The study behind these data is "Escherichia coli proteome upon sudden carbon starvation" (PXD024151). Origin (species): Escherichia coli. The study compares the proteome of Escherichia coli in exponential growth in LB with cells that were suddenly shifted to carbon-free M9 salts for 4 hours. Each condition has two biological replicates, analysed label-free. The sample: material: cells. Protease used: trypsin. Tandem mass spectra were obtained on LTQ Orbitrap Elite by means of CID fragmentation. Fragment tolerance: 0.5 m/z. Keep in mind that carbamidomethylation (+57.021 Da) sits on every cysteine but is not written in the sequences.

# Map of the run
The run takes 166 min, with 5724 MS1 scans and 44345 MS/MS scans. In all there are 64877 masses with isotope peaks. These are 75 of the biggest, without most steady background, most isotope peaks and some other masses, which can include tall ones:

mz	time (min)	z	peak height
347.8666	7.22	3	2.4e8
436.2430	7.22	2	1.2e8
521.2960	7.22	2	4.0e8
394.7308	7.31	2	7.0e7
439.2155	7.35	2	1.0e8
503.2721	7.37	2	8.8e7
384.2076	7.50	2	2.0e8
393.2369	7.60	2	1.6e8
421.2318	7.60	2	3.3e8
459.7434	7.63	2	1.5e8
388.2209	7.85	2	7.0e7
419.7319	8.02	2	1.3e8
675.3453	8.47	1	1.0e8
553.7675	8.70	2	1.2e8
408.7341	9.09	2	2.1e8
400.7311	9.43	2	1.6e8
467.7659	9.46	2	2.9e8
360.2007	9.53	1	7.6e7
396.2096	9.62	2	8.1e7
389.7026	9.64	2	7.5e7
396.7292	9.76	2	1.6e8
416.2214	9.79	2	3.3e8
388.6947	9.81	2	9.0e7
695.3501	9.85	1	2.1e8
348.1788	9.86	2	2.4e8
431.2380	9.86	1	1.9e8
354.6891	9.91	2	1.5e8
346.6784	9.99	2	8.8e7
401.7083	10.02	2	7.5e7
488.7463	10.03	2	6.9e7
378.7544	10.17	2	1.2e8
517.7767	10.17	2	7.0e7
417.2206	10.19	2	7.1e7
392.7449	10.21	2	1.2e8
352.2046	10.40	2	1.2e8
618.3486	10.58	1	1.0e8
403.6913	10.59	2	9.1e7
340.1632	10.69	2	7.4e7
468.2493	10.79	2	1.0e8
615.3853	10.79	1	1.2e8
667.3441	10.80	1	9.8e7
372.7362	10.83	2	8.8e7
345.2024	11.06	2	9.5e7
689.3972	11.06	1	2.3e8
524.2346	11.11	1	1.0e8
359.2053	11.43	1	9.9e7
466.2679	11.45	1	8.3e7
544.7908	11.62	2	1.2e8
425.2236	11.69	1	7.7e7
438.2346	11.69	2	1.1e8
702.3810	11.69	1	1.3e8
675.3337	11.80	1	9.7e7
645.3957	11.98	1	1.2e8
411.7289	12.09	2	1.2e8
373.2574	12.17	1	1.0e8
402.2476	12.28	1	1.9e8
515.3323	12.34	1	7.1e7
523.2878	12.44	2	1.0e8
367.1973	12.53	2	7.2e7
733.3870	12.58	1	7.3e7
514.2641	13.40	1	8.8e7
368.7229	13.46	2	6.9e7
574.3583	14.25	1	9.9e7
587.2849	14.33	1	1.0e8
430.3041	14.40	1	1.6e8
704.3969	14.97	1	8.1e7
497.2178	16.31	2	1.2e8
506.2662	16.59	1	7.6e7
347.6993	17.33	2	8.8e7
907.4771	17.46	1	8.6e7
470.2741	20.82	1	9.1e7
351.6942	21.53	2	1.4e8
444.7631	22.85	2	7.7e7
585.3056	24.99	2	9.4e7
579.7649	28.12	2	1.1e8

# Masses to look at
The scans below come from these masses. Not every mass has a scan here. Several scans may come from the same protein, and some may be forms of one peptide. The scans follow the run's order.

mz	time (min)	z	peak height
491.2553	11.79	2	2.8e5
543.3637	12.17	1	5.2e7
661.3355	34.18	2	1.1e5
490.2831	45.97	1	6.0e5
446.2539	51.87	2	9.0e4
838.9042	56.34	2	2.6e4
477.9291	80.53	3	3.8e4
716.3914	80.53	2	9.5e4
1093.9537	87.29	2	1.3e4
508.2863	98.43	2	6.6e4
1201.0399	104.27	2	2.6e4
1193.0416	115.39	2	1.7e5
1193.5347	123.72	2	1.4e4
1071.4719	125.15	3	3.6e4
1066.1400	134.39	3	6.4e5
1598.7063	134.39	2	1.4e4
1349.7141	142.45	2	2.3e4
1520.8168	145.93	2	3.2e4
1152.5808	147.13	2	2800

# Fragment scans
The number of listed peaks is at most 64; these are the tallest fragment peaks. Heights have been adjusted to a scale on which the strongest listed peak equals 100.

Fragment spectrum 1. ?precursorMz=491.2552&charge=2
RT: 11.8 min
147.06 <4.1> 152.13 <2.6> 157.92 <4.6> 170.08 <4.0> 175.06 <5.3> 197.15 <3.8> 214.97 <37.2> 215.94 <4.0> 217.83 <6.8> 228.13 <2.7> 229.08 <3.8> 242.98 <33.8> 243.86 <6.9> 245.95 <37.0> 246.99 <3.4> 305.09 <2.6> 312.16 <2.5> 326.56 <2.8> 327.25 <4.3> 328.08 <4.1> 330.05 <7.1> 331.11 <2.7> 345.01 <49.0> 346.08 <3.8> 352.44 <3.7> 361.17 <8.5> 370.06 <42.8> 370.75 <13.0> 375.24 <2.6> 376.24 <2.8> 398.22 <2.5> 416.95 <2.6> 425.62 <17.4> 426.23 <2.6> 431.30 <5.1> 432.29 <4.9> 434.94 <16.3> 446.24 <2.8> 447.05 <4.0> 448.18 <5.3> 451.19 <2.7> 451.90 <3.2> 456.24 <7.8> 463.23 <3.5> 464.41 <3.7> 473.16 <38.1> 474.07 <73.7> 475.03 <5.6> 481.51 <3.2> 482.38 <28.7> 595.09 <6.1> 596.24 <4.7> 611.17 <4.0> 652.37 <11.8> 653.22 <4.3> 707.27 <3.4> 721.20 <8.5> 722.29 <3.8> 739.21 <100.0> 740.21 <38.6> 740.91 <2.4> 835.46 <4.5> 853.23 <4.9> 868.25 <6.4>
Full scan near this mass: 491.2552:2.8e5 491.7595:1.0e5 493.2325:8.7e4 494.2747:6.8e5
Peak assignments:
147.06	y1
214.97	a2
242.98	b2
330.05	b3
361.17	y6-H2O++
370.06	y6++
425.62	y7-H2O++
434.94	y7++
482.38	precursor-H2O++
595.09	y4
652.37	y5
653.22	y5 isotope
721.20	y6-H2O
739.21	y6
740.21	y6 isotope
868.25	y7
Best match: LESGYREK
ID confidence: secure

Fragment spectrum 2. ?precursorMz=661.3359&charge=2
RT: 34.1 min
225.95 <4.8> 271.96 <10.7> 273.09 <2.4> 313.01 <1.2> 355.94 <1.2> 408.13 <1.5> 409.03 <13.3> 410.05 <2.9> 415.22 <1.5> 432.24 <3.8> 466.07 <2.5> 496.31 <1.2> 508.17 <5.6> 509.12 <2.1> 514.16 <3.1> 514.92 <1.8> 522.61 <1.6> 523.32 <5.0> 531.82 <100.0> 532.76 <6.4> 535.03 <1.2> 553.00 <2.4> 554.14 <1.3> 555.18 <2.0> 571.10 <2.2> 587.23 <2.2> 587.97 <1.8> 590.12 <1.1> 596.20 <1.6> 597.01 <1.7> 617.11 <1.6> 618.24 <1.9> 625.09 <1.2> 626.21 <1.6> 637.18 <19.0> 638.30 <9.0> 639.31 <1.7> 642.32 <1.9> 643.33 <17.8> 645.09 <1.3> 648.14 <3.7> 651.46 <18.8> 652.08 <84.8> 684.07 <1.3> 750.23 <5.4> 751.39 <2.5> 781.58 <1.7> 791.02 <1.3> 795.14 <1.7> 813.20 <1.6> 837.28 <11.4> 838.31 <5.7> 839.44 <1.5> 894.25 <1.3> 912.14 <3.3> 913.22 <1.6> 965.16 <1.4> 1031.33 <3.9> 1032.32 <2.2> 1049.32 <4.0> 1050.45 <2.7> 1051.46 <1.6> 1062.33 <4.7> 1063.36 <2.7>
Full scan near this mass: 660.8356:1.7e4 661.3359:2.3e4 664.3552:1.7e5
Peak assignments: none made
Best match: no peptide assigned

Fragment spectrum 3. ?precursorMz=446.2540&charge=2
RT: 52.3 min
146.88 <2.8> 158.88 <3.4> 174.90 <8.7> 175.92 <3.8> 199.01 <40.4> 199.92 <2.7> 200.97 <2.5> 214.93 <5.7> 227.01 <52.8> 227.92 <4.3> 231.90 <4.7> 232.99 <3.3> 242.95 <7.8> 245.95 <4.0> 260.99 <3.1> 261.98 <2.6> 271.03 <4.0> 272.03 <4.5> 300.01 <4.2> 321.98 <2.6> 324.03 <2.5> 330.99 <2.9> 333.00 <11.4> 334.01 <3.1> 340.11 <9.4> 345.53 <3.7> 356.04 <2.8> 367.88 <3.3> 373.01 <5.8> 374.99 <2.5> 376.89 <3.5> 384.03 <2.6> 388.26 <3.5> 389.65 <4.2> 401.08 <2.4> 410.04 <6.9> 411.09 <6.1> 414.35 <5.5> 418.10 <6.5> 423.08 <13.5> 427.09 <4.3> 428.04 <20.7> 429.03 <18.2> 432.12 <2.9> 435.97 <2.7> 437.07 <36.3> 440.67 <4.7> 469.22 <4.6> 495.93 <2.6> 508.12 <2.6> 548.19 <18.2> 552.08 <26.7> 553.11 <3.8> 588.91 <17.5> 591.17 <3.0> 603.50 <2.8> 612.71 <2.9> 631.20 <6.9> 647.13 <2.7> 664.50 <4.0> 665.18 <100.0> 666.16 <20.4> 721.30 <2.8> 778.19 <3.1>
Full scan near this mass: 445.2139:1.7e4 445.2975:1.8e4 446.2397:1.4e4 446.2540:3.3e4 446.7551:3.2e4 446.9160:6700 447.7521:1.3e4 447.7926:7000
Peak assignments:
174.90	y1
199.01	a2
227.01	b2
321.98	y2
333.00	y5++
340.11	b3
423.08	y3
437.07	precursor-H2O++
469.22	b4
552.08	y4
553.11	y4 isotope
665.18	y5
666.16	y5 isotope
778.19	y6
Best match: LLLETM[Oxidation]R
ID confidence: secure

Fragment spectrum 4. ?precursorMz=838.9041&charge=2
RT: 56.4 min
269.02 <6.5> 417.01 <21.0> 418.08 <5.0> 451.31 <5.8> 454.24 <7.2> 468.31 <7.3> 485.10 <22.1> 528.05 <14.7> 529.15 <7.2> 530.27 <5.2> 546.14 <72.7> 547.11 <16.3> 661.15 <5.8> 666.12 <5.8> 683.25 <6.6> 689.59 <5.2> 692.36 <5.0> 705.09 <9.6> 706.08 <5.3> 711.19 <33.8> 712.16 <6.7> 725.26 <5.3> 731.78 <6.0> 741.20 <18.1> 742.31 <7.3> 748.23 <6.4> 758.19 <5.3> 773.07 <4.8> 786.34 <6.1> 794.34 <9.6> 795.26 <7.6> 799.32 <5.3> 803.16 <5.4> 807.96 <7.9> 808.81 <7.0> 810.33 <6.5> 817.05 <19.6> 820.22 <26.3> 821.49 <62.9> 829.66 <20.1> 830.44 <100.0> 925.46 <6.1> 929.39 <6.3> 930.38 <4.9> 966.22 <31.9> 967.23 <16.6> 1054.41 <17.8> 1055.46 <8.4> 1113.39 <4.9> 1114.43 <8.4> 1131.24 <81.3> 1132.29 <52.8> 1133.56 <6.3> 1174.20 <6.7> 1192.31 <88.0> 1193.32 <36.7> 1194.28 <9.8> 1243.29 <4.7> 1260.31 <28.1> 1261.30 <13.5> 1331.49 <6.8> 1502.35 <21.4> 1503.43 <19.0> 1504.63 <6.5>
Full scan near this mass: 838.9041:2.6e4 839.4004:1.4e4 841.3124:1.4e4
Peak assignments:
417.01	y3
485.10	b4
528.05	y4-H2O
546.14	y4
547.11	y4 isotope
661.15	y5
683.25	a6
711.19	b6
712.16	b6 isotope
748.23	y6
829.66	precursor-H2O++
929.39	b8
966.22	y8
967.23	y8 isotope
1113.39	b10-H2O
1114.43	b10-NH3
1131.24	b10
1132.29	b10 isotope
1192.31	y10
1193.32	y10 isotope
1243.29	b11-NH3
1260.31	b11
1261.30	b11 isotope
1331.49	y11-NH3
1502.35	b13
1503.43	b13 isotope
Best match: NTLRPEMSSDEIER
ID confidence: secure

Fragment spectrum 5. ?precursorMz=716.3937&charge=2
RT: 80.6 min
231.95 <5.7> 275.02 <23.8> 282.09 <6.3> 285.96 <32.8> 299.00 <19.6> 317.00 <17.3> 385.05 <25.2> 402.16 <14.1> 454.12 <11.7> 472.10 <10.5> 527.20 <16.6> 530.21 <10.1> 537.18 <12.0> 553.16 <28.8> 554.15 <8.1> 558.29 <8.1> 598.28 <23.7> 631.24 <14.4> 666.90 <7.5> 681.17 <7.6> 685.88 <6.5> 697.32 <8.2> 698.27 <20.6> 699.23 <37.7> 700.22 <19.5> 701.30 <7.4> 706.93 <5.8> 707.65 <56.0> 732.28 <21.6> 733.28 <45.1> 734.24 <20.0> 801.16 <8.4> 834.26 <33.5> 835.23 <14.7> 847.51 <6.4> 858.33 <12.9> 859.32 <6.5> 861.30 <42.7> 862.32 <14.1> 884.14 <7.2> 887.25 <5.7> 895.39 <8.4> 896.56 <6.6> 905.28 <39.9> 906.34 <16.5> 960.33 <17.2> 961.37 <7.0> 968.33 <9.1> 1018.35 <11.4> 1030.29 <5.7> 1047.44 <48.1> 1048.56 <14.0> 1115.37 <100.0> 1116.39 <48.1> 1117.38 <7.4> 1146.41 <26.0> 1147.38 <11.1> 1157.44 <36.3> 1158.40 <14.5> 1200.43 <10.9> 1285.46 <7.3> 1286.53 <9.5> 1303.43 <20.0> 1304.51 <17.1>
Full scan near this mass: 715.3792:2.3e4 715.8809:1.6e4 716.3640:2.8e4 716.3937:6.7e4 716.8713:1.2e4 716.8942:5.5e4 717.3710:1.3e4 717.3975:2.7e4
Peak assignments:
275.02	y3
299.00	b3-H2O
317.00	b3
527.20	b5
537.18	y5
558.29	y11++
598.28	b6
681.17	b7-H2O
699.23	b7
700.22	b7 isotope
707.65	precursor-H2O++
733.28	y7
734.24	y7 isotope
834.26	y8
835.23	y8 isotope
887.25	y9-H2O
895.39	b9
905.28	y9
906.34	y9 isotope
1018.35	y10
1115.37	y11
1116.39	y11 isotope
1157.44	b11
1158.40	b11 isotope
1286.53	y13-NH3
1303.43	y13
1304.51	y13 isotope
Best match: KGMPIATPVFDGAK
ID confidence: secure

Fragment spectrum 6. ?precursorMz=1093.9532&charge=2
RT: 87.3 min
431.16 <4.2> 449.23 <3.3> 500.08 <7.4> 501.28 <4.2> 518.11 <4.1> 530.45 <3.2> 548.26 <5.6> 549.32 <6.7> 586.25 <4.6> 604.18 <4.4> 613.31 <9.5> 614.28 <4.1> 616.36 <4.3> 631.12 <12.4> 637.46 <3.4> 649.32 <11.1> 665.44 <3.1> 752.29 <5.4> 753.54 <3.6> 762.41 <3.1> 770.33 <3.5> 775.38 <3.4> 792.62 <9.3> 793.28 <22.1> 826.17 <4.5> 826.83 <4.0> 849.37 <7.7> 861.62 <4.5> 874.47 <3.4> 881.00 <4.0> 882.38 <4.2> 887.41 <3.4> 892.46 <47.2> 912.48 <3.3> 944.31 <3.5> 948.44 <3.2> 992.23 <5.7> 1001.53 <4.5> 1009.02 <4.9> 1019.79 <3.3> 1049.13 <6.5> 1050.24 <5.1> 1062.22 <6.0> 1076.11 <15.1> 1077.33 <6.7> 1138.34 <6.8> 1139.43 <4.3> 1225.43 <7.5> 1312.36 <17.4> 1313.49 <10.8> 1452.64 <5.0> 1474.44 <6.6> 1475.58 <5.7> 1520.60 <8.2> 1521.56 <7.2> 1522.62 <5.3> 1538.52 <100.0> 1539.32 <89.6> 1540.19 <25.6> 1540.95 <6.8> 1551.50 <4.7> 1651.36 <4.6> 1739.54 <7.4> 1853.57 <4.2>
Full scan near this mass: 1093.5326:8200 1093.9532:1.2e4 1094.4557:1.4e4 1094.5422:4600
Peak assignments:
431.16	b4-H2O
518.11	b5-H2O
613.31	y10++
631.12	b6-H2O
649.32	b6
752.29	y6
944.31	b9-H2O
1138.34	y9
1139.43	y9 isotope
1225.43	y10
1312.36	y11
1313.49	y11 isotope
1520.60	y13-H2O
1538.52	y13
1853.57	y16
Best match: EGFDSLPESSEQEDDM[Oxidation]LDK
ID confidence: secure

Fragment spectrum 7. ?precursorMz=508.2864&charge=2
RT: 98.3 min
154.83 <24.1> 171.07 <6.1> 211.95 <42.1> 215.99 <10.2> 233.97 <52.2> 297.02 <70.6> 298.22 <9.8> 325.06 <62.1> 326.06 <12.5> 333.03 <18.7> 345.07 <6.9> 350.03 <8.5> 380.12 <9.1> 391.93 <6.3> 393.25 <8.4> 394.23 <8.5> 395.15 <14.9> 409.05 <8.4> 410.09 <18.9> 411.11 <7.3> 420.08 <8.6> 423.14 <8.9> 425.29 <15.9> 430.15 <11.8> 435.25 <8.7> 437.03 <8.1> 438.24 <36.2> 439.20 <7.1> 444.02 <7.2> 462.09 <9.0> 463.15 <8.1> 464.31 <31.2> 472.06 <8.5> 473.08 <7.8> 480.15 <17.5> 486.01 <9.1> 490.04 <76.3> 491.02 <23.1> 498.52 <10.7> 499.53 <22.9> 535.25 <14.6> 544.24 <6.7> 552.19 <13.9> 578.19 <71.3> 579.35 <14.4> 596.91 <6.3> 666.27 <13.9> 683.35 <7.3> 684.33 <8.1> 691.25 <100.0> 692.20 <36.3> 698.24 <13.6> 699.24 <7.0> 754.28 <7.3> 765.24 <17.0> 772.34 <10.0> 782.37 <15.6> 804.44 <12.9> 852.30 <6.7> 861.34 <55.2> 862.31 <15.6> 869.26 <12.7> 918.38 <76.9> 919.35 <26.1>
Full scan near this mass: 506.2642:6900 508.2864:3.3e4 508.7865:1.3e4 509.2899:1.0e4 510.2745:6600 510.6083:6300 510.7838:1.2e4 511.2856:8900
Peak assignments: none made
Best match: no peptide assigned

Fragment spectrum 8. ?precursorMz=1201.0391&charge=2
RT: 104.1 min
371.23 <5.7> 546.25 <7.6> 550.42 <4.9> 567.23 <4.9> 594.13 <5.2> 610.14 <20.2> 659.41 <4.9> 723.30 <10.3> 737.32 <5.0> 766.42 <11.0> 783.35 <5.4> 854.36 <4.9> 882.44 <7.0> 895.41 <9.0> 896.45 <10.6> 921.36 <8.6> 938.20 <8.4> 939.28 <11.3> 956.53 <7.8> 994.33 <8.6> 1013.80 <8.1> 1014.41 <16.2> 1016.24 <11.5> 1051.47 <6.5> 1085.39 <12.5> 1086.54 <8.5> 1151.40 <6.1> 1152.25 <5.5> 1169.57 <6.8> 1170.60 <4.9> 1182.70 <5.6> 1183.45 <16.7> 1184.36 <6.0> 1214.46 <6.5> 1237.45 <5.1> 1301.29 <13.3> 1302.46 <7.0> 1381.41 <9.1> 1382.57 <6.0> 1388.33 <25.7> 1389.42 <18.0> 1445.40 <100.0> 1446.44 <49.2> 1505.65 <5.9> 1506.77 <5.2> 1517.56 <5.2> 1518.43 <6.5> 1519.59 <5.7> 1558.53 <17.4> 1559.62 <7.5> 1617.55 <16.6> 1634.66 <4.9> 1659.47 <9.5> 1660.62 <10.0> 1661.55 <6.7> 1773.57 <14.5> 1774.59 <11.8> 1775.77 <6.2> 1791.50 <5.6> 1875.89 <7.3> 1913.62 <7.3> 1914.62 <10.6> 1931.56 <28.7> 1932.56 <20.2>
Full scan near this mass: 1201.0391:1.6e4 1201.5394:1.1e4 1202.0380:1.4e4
Peak assignments:
371.23	b4
610.14	y6 or b7-H2O
723.30	y7 or y14++
854.36	y8
938.20	b10-H2O
939.28	b10-NH3
956.53	b10
1014.41	y9
1016.24	y20++
1051.47	y21++
1085.39	y10
1086.54	y10 isotope
1169.57	b13-H2O
1170.60	b13-H2O isotope
1214.46	y11
1301.29	y12
1302.46	y12 isotope
1388.33	y13
1389.42	y13 isotope
1445.40	y14
1446.44	y14 isotope
1558.53	y15
1559.62	y15 isotope
1659.47	y16
1773.57	y17
1791.50	b18
1913.62	y19-H2O
1914.62	y19-NH3
1931.56	y19
1932.56	y19 isotope
Best match: NGQAVGTNTIGSSEACMLGGM[Oxidation]AMK
ID confidence: uncertain
Could also be: NGQAVGTNTIGSSEACMLGGMAM[Oxidation]K (uncertain)

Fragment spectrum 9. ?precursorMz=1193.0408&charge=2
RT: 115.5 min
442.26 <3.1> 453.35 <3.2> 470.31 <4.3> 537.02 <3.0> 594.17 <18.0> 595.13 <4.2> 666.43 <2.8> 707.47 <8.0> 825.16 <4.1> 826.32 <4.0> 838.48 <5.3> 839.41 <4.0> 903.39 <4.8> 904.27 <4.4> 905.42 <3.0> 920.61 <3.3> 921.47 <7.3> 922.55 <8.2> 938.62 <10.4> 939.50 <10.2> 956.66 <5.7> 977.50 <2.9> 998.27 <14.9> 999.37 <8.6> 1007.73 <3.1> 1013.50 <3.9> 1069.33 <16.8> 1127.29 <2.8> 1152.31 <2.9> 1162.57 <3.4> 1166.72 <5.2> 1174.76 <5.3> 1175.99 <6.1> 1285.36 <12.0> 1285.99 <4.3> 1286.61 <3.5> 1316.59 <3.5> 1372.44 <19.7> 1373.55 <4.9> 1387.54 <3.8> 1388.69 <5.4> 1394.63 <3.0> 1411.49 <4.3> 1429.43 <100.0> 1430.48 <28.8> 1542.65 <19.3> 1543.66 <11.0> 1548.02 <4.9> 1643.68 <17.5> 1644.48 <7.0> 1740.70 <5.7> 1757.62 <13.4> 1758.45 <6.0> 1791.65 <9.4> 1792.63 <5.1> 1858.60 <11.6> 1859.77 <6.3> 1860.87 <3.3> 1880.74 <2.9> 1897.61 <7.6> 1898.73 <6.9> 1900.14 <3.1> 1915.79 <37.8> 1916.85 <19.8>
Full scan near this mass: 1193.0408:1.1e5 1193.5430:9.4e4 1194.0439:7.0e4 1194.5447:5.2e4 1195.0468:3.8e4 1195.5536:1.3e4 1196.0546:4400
Peak assignments:
442.26	a5
537.02	y5
594.17	y6
595.13	y6 isotope
825.16	b9-H2O
998.27	y9
999.37	y9 isotope
1007.73	y20++
1013.50	b11
1069.33	y10
1285.36	y12
1316.59	b14
1372.44	y13
1373.55	y13 isotope
1387.54	b15
1411.49	y14-H2O
1429.43	y14
1430.48	y14 isotope
1542.65	y15
1543.66	y15 isotope
1643.68	y16
1740.70	y17-NH3
1757.62	y17
1758.45	y17 isotope
1791.65	b18
1792.63	b18 isotope
1858.60	y18
1859.77	y18 isotope
1897.61	y19-H2O
1915.79	y19
1916.85	y19 isotope
Best match: NGQAVGTNTIGSSEACMLGGMAMK
ID confidence: secure

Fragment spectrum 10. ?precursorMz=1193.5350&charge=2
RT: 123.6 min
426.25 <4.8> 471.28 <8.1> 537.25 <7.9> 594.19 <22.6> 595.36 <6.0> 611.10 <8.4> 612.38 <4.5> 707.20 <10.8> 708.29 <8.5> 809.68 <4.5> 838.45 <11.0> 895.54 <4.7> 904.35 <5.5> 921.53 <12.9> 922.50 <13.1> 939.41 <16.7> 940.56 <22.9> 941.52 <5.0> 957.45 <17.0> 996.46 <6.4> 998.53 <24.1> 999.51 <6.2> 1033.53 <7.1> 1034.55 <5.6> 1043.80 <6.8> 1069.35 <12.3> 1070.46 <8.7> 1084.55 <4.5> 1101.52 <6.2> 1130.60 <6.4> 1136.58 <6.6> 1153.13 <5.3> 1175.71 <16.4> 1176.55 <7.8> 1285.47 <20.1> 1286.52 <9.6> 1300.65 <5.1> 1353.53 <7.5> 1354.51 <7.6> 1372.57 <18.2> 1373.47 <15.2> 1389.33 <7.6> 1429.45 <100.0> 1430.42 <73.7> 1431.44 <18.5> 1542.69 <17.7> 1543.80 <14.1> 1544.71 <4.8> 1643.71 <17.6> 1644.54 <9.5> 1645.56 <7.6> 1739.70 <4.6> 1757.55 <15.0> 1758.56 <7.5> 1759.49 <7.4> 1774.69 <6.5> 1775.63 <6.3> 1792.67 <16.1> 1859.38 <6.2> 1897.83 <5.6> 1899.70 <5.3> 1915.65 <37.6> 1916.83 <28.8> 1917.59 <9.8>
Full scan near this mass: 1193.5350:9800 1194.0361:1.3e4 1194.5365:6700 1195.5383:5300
Peak assignments:
471.28	b5
537.25	y5
594.19	y6
595.36	y6 isotope
611.10	b7-H2O
612.38	b7-NH3
707.20	y7
838.45	y8
939.41	b10-H2O
940.56	b10-NH3
941.52	b10-NH3 isotope
957.45	b10
996.46	b11-H2O
998.53	y9
999.51	y9 isotope
1069.35	y10
1070.46	y10 isotope
1084.55	b12-NH3
1101.52	b12
1285.47	y12
1286.52	y12 isotope
1300.65	b14-NH3
1354.51	y13-H2O
1372.57	y13
1373.47	y13 isotope
1429.45	y14
1430.42	y14 isotope
1542.69	y15
1543.80	y15 isotope
1643.71	y16
1644.54	y16 isotope
1739.70	y17-H2O
1757.55	y17
1758.56	y17 isotope
1774.69	b18-H2O
1792.67	b18
1897.83	y19-H2O
1915.65	y19
1916.83	y19 isotope
Best match: N[Deamidated]GQAVGTNTIGSSEACMLGGMAMK
ID confidence: uncertain
Could also be: NGQ[Deamidated]AVGTNTIGSSEACMLGGMAMK (uncertain)

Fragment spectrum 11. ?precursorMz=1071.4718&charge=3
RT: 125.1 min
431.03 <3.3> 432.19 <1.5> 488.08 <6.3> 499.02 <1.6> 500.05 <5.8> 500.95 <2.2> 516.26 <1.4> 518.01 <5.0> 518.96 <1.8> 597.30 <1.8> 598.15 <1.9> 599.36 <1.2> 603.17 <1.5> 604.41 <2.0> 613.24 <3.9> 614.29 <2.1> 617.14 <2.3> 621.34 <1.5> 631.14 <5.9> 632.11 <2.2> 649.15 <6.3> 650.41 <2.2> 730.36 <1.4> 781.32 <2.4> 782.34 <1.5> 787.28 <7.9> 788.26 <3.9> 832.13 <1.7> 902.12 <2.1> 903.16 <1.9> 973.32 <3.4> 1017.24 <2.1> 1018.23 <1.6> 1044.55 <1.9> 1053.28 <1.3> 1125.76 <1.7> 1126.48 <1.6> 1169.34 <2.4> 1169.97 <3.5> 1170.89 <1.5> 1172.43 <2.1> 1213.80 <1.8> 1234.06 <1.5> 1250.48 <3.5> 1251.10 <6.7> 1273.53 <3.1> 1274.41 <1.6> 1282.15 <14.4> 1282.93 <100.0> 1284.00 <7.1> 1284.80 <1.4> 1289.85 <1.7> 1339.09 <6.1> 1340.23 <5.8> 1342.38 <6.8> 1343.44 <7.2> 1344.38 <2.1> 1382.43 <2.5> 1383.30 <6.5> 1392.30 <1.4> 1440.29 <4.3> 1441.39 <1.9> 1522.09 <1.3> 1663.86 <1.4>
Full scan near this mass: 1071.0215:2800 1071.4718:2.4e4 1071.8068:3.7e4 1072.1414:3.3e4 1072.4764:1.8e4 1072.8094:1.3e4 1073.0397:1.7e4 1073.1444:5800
Peak assignments:
431.03	b4-H2O
488.08	y4
518.01	b5-H2O
518.96	b5-H2O isotope
617.14	y5
631.14	b6-H2O
632.11	b6-H2O isotope
649.15	b6
787.28	y7
788.26	y7 isotope
973.32	y8
1169.34	y20++
1172.43	y10
1273.53	y22-H2O++
1282.93	y22++
1339.09	y23++
1440.29	y25++
Best match: EGFDSLPESSEQEDDM[Oxidation]LDKAWGLEPESR
ID confidence: secure

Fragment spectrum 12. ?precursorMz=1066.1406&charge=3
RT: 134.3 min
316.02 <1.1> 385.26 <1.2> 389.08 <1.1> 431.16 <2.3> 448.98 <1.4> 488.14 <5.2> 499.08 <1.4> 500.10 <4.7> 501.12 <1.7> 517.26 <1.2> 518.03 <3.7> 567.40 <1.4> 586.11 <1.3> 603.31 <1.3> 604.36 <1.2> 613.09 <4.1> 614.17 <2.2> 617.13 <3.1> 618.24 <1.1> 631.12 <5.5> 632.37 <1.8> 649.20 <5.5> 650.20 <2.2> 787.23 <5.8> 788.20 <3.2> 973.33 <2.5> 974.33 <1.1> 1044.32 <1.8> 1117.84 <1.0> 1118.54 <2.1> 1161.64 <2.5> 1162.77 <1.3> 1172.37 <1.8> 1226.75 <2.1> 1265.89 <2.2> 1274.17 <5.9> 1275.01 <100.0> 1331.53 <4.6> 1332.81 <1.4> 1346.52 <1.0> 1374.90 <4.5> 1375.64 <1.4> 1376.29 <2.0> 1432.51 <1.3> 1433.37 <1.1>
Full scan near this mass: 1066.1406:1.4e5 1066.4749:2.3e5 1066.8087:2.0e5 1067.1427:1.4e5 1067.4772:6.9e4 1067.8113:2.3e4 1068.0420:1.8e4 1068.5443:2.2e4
Against scan 11, the neutral mass is about 15.99 Da lighter. Shared peaks include scan 11's b6, y4, y5, y7 and y8. Shifted by that mass, divided by the ion's charge: scan 11's y20++ to 1161.64, y22++ to 1275.01, y23++ to 1331.53.
Peak assignments:
431.16	b4-H2O
448.98	b4
488.14	y4
518.03	b5-H2O
617.13	y5
618.24	y5 isotope
649.20	b6
650.20	b6 isotope
787.23	y7
788.20	y7 isotope
973.33	y8
974.33	y8 isotope
1161.64	y20++
1275.01	y22++
1331.53	y23++
Best match: EGFDSLPESSEQEDDMLDKAWGLEPESR
ID confidence: probable

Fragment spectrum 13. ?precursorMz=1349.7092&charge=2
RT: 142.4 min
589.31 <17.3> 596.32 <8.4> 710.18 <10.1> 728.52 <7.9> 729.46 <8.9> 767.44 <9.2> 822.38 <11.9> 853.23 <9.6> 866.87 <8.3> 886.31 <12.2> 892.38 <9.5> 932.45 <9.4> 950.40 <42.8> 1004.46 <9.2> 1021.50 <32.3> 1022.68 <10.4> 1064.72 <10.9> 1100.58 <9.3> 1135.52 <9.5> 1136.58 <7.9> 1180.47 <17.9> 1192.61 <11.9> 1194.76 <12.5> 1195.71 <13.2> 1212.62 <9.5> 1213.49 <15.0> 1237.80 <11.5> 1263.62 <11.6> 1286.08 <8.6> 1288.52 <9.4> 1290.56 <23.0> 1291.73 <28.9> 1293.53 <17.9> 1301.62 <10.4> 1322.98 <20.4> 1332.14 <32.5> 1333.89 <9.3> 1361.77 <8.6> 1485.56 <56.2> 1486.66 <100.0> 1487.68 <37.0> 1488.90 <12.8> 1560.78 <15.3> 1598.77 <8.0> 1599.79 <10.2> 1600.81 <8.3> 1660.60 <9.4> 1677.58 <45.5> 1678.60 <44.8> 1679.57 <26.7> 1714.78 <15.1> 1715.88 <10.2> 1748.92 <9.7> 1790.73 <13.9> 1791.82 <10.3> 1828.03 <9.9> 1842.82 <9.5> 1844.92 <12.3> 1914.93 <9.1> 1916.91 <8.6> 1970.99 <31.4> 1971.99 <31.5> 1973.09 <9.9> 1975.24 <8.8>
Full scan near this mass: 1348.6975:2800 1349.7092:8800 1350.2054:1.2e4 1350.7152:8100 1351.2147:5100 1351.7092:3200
Peak assignments:
589.31	y7
767.44	b7-NH3
853.23	b8-H2O
886.31	y10
1194.76	b11-H2O
1195.71	b11-NH3
1212.62	b11
1291.73	b12-H2O
1486.66	y16
1487.68	y16 isotope
1599.79	y17
1600.81	y17 isotope
1714.78	y18
1715.88	y18 isotope
1828.03	y19
1914.93	y20
Best match: TQVLNDISLDIPSGQ[Deamidated]MVALLGPSGSGK
ID confidence: uncertain

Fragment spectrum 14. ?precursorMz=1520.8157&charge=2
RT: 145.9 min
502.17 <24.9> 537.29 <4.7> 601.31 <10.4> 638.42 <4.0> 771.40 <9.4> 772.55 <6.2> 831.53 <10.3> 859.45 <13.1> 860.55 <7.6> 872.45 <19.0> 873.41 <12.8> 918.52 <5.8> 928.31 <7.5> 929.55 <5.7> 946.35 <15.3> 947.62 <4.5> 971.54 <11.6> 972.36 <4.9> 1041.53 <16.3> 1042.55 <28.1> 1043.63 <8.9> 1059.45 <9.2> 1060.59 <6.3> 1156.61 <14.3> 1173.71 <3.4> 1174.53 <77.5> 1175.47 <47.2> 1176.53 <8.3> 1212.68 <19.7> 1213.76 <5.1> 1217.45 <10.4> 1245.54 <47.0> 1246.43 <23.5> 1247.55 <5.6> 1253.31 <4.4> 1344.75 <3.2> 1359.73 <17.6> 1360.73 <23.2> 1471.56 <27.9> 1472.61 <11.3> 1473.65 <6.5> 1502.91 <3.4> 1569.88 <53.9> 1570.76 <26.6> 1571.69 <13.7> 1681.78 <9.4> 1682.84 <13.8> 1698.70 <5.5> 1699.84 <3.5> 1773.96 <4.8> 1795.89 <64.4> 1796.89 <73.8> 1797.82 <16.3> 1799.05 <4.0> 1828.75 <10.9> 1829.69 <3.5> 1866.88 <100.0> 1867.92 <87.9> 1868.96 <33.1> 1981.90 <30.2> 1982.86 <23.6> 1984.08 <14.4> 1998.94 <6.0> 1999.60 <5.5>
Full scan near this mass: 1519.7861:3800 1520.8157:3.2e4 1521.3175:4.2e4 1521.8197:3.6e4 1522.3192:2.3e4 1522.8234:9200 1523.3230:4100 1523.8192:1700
Peak assignments:
502.17	y4
537.29	b6
601.31	y5
771.40	y7
859.45	b10
860.55	b10 isotope
872.45	y8
873.41	y8 isotope
918.52	a11
928.31	b11-H2O
946.35	b11
971.54	y9
972.36	y9 isotope
1041.53	b12-H2O
1042.55	y10
1043.63	y10 isotope
1059.45	b12
1060.59	b12 isotope
1156.61	b13-H2O
1174.53	b13
1175.47	b13 isotope
1212.68	y12
1213.76	y12 isotope
1217.45	y24++ or a14
1245.54	b14
1246.43	b14 isotope
1344.75	y27++
1359.73	y13
1471.56	b16
1472.61	b16 isotope
1569.88	y15
1570.76	y15 isotope
1681.78	b18
1795.89	y17
1796.89	y17 isotope
1828.75	b19
1829.69	b19 isotope
1866.88	y18
1867.92	y18 isotope
1981.90	y19
1982.86	y19 isotope
1998.94	b21
Best match: [Gln->pyro-Glu]-QAGIALAGGHSIDAPEPIFGLAVTGIVPTER
ID confidence: secure

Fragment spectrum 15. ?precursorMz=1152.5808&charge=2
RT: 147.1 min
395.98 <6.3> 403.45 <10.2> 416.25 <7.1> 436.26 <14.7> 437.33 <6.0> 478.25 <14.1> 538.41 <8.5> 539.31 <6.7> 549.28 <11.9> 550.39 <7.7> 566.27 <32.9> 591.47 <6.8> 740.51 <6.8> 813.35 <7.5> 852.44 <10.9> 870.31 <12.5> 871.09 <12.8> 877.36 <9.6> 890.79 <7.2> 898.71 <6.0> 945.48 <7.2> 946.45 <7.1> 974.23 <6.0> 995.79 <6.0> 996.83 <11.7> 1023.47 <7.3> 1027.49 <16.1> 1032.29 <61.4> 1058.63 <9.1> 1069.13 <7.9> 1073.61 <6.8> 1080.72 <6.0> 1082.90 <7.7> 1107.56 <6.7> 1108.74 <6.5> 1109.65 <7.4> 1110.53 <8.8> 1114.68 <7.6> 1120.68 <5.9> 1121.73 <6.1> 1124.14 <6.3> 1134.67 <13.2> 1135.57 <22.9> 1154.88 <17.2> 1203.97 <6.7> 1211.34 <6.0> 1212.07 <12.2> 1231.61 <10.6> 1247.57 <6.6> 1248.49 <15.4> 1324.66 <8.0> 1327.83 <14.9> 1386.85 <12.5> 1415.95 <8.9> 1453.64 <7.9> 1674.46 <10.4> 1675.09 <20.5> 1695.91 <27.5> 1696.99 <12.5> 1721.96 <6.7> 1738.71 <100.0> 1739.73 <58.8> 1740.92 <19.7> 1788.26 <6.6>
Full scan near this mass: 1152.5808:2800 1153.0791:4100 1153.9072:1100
Peak assignments:
403.45	y3
436.26	b5-NH3
437.33	b5-NH3 isotope
538.41	a6
549.28	b6-NH3
566.27	b6
870.31	y15++
1032.29	y18++
1110.53	y9
1124.14	y20++
1324.66	y11
1453.64	y12
1738.71	y15
1739.73	y15 isotope
Best match: GALPNIPGMELTDNLM[Oxidation]AFVER
ID confidence: secure

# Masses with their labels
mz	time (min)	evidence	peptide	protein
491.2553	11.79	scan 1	LESGYREK	yajD
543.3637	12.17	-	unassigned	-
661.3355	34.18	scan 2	unassigned	-
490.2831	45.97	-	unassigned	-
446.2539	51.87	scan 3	LLLETM[Oxidation]R	zwf
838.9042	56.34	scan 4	NTLRPEMSSDEIER	yibQ
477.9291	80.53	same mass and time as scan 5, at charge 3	KGMPIATPVFDGAK	rpoB
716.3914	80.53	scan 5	KGMPIATPVFDGAK	rpoB
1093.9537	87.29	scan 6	EGFDSLPESSEQEDDM[Oxidation]LDK	fdx
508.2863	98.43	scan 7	unassigned	-
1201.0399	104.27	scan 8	NGQAVGTNTIGSSEACMLGGM[Oxidation]AMK (site uncertain)	gadB (or a close relative)
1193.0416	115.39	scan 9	NGQAVGTNTIGSSEACMLGGMAMK	gadB (or a close relative)
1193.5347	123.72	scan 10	N[Deamidated]GQAVGTNTIGSSEACMLGGMAMK (site uncertain)	gadB (or a close relative)
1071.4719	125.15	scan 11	EGFDSLPESSEQEDDM[Oxidation]LDKAWGLEPESR	fdx
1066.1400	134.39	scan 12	EGFDSLPESSEQEDDMLDKAWGLEPESR	fdx
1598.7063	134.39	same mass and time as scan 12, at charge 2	EGFDSLPESSEQEDDMLDKAWGLEPESR	fdx
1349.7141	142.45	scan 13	TQVLNDISLDIPSGQ[Deamidated]MVALLGPSGSGK (uncertain)	cysA, if the peptide is right
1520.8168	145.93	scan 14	[Gln->pyro-Glu]-QAGIALAGGHSIDAPEPIFGLAVTGIVPTER	selD
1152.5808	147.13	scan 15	GALPNIPGMELTDNLM[Oxidation]AFVER	mtlD

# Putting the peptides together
- Scans 6, 11 and 12: 2 peptides of 2Fe-2S ferredoxin (fdx, P0A9R5). These scans cover residues 57-84 of its 111 residues.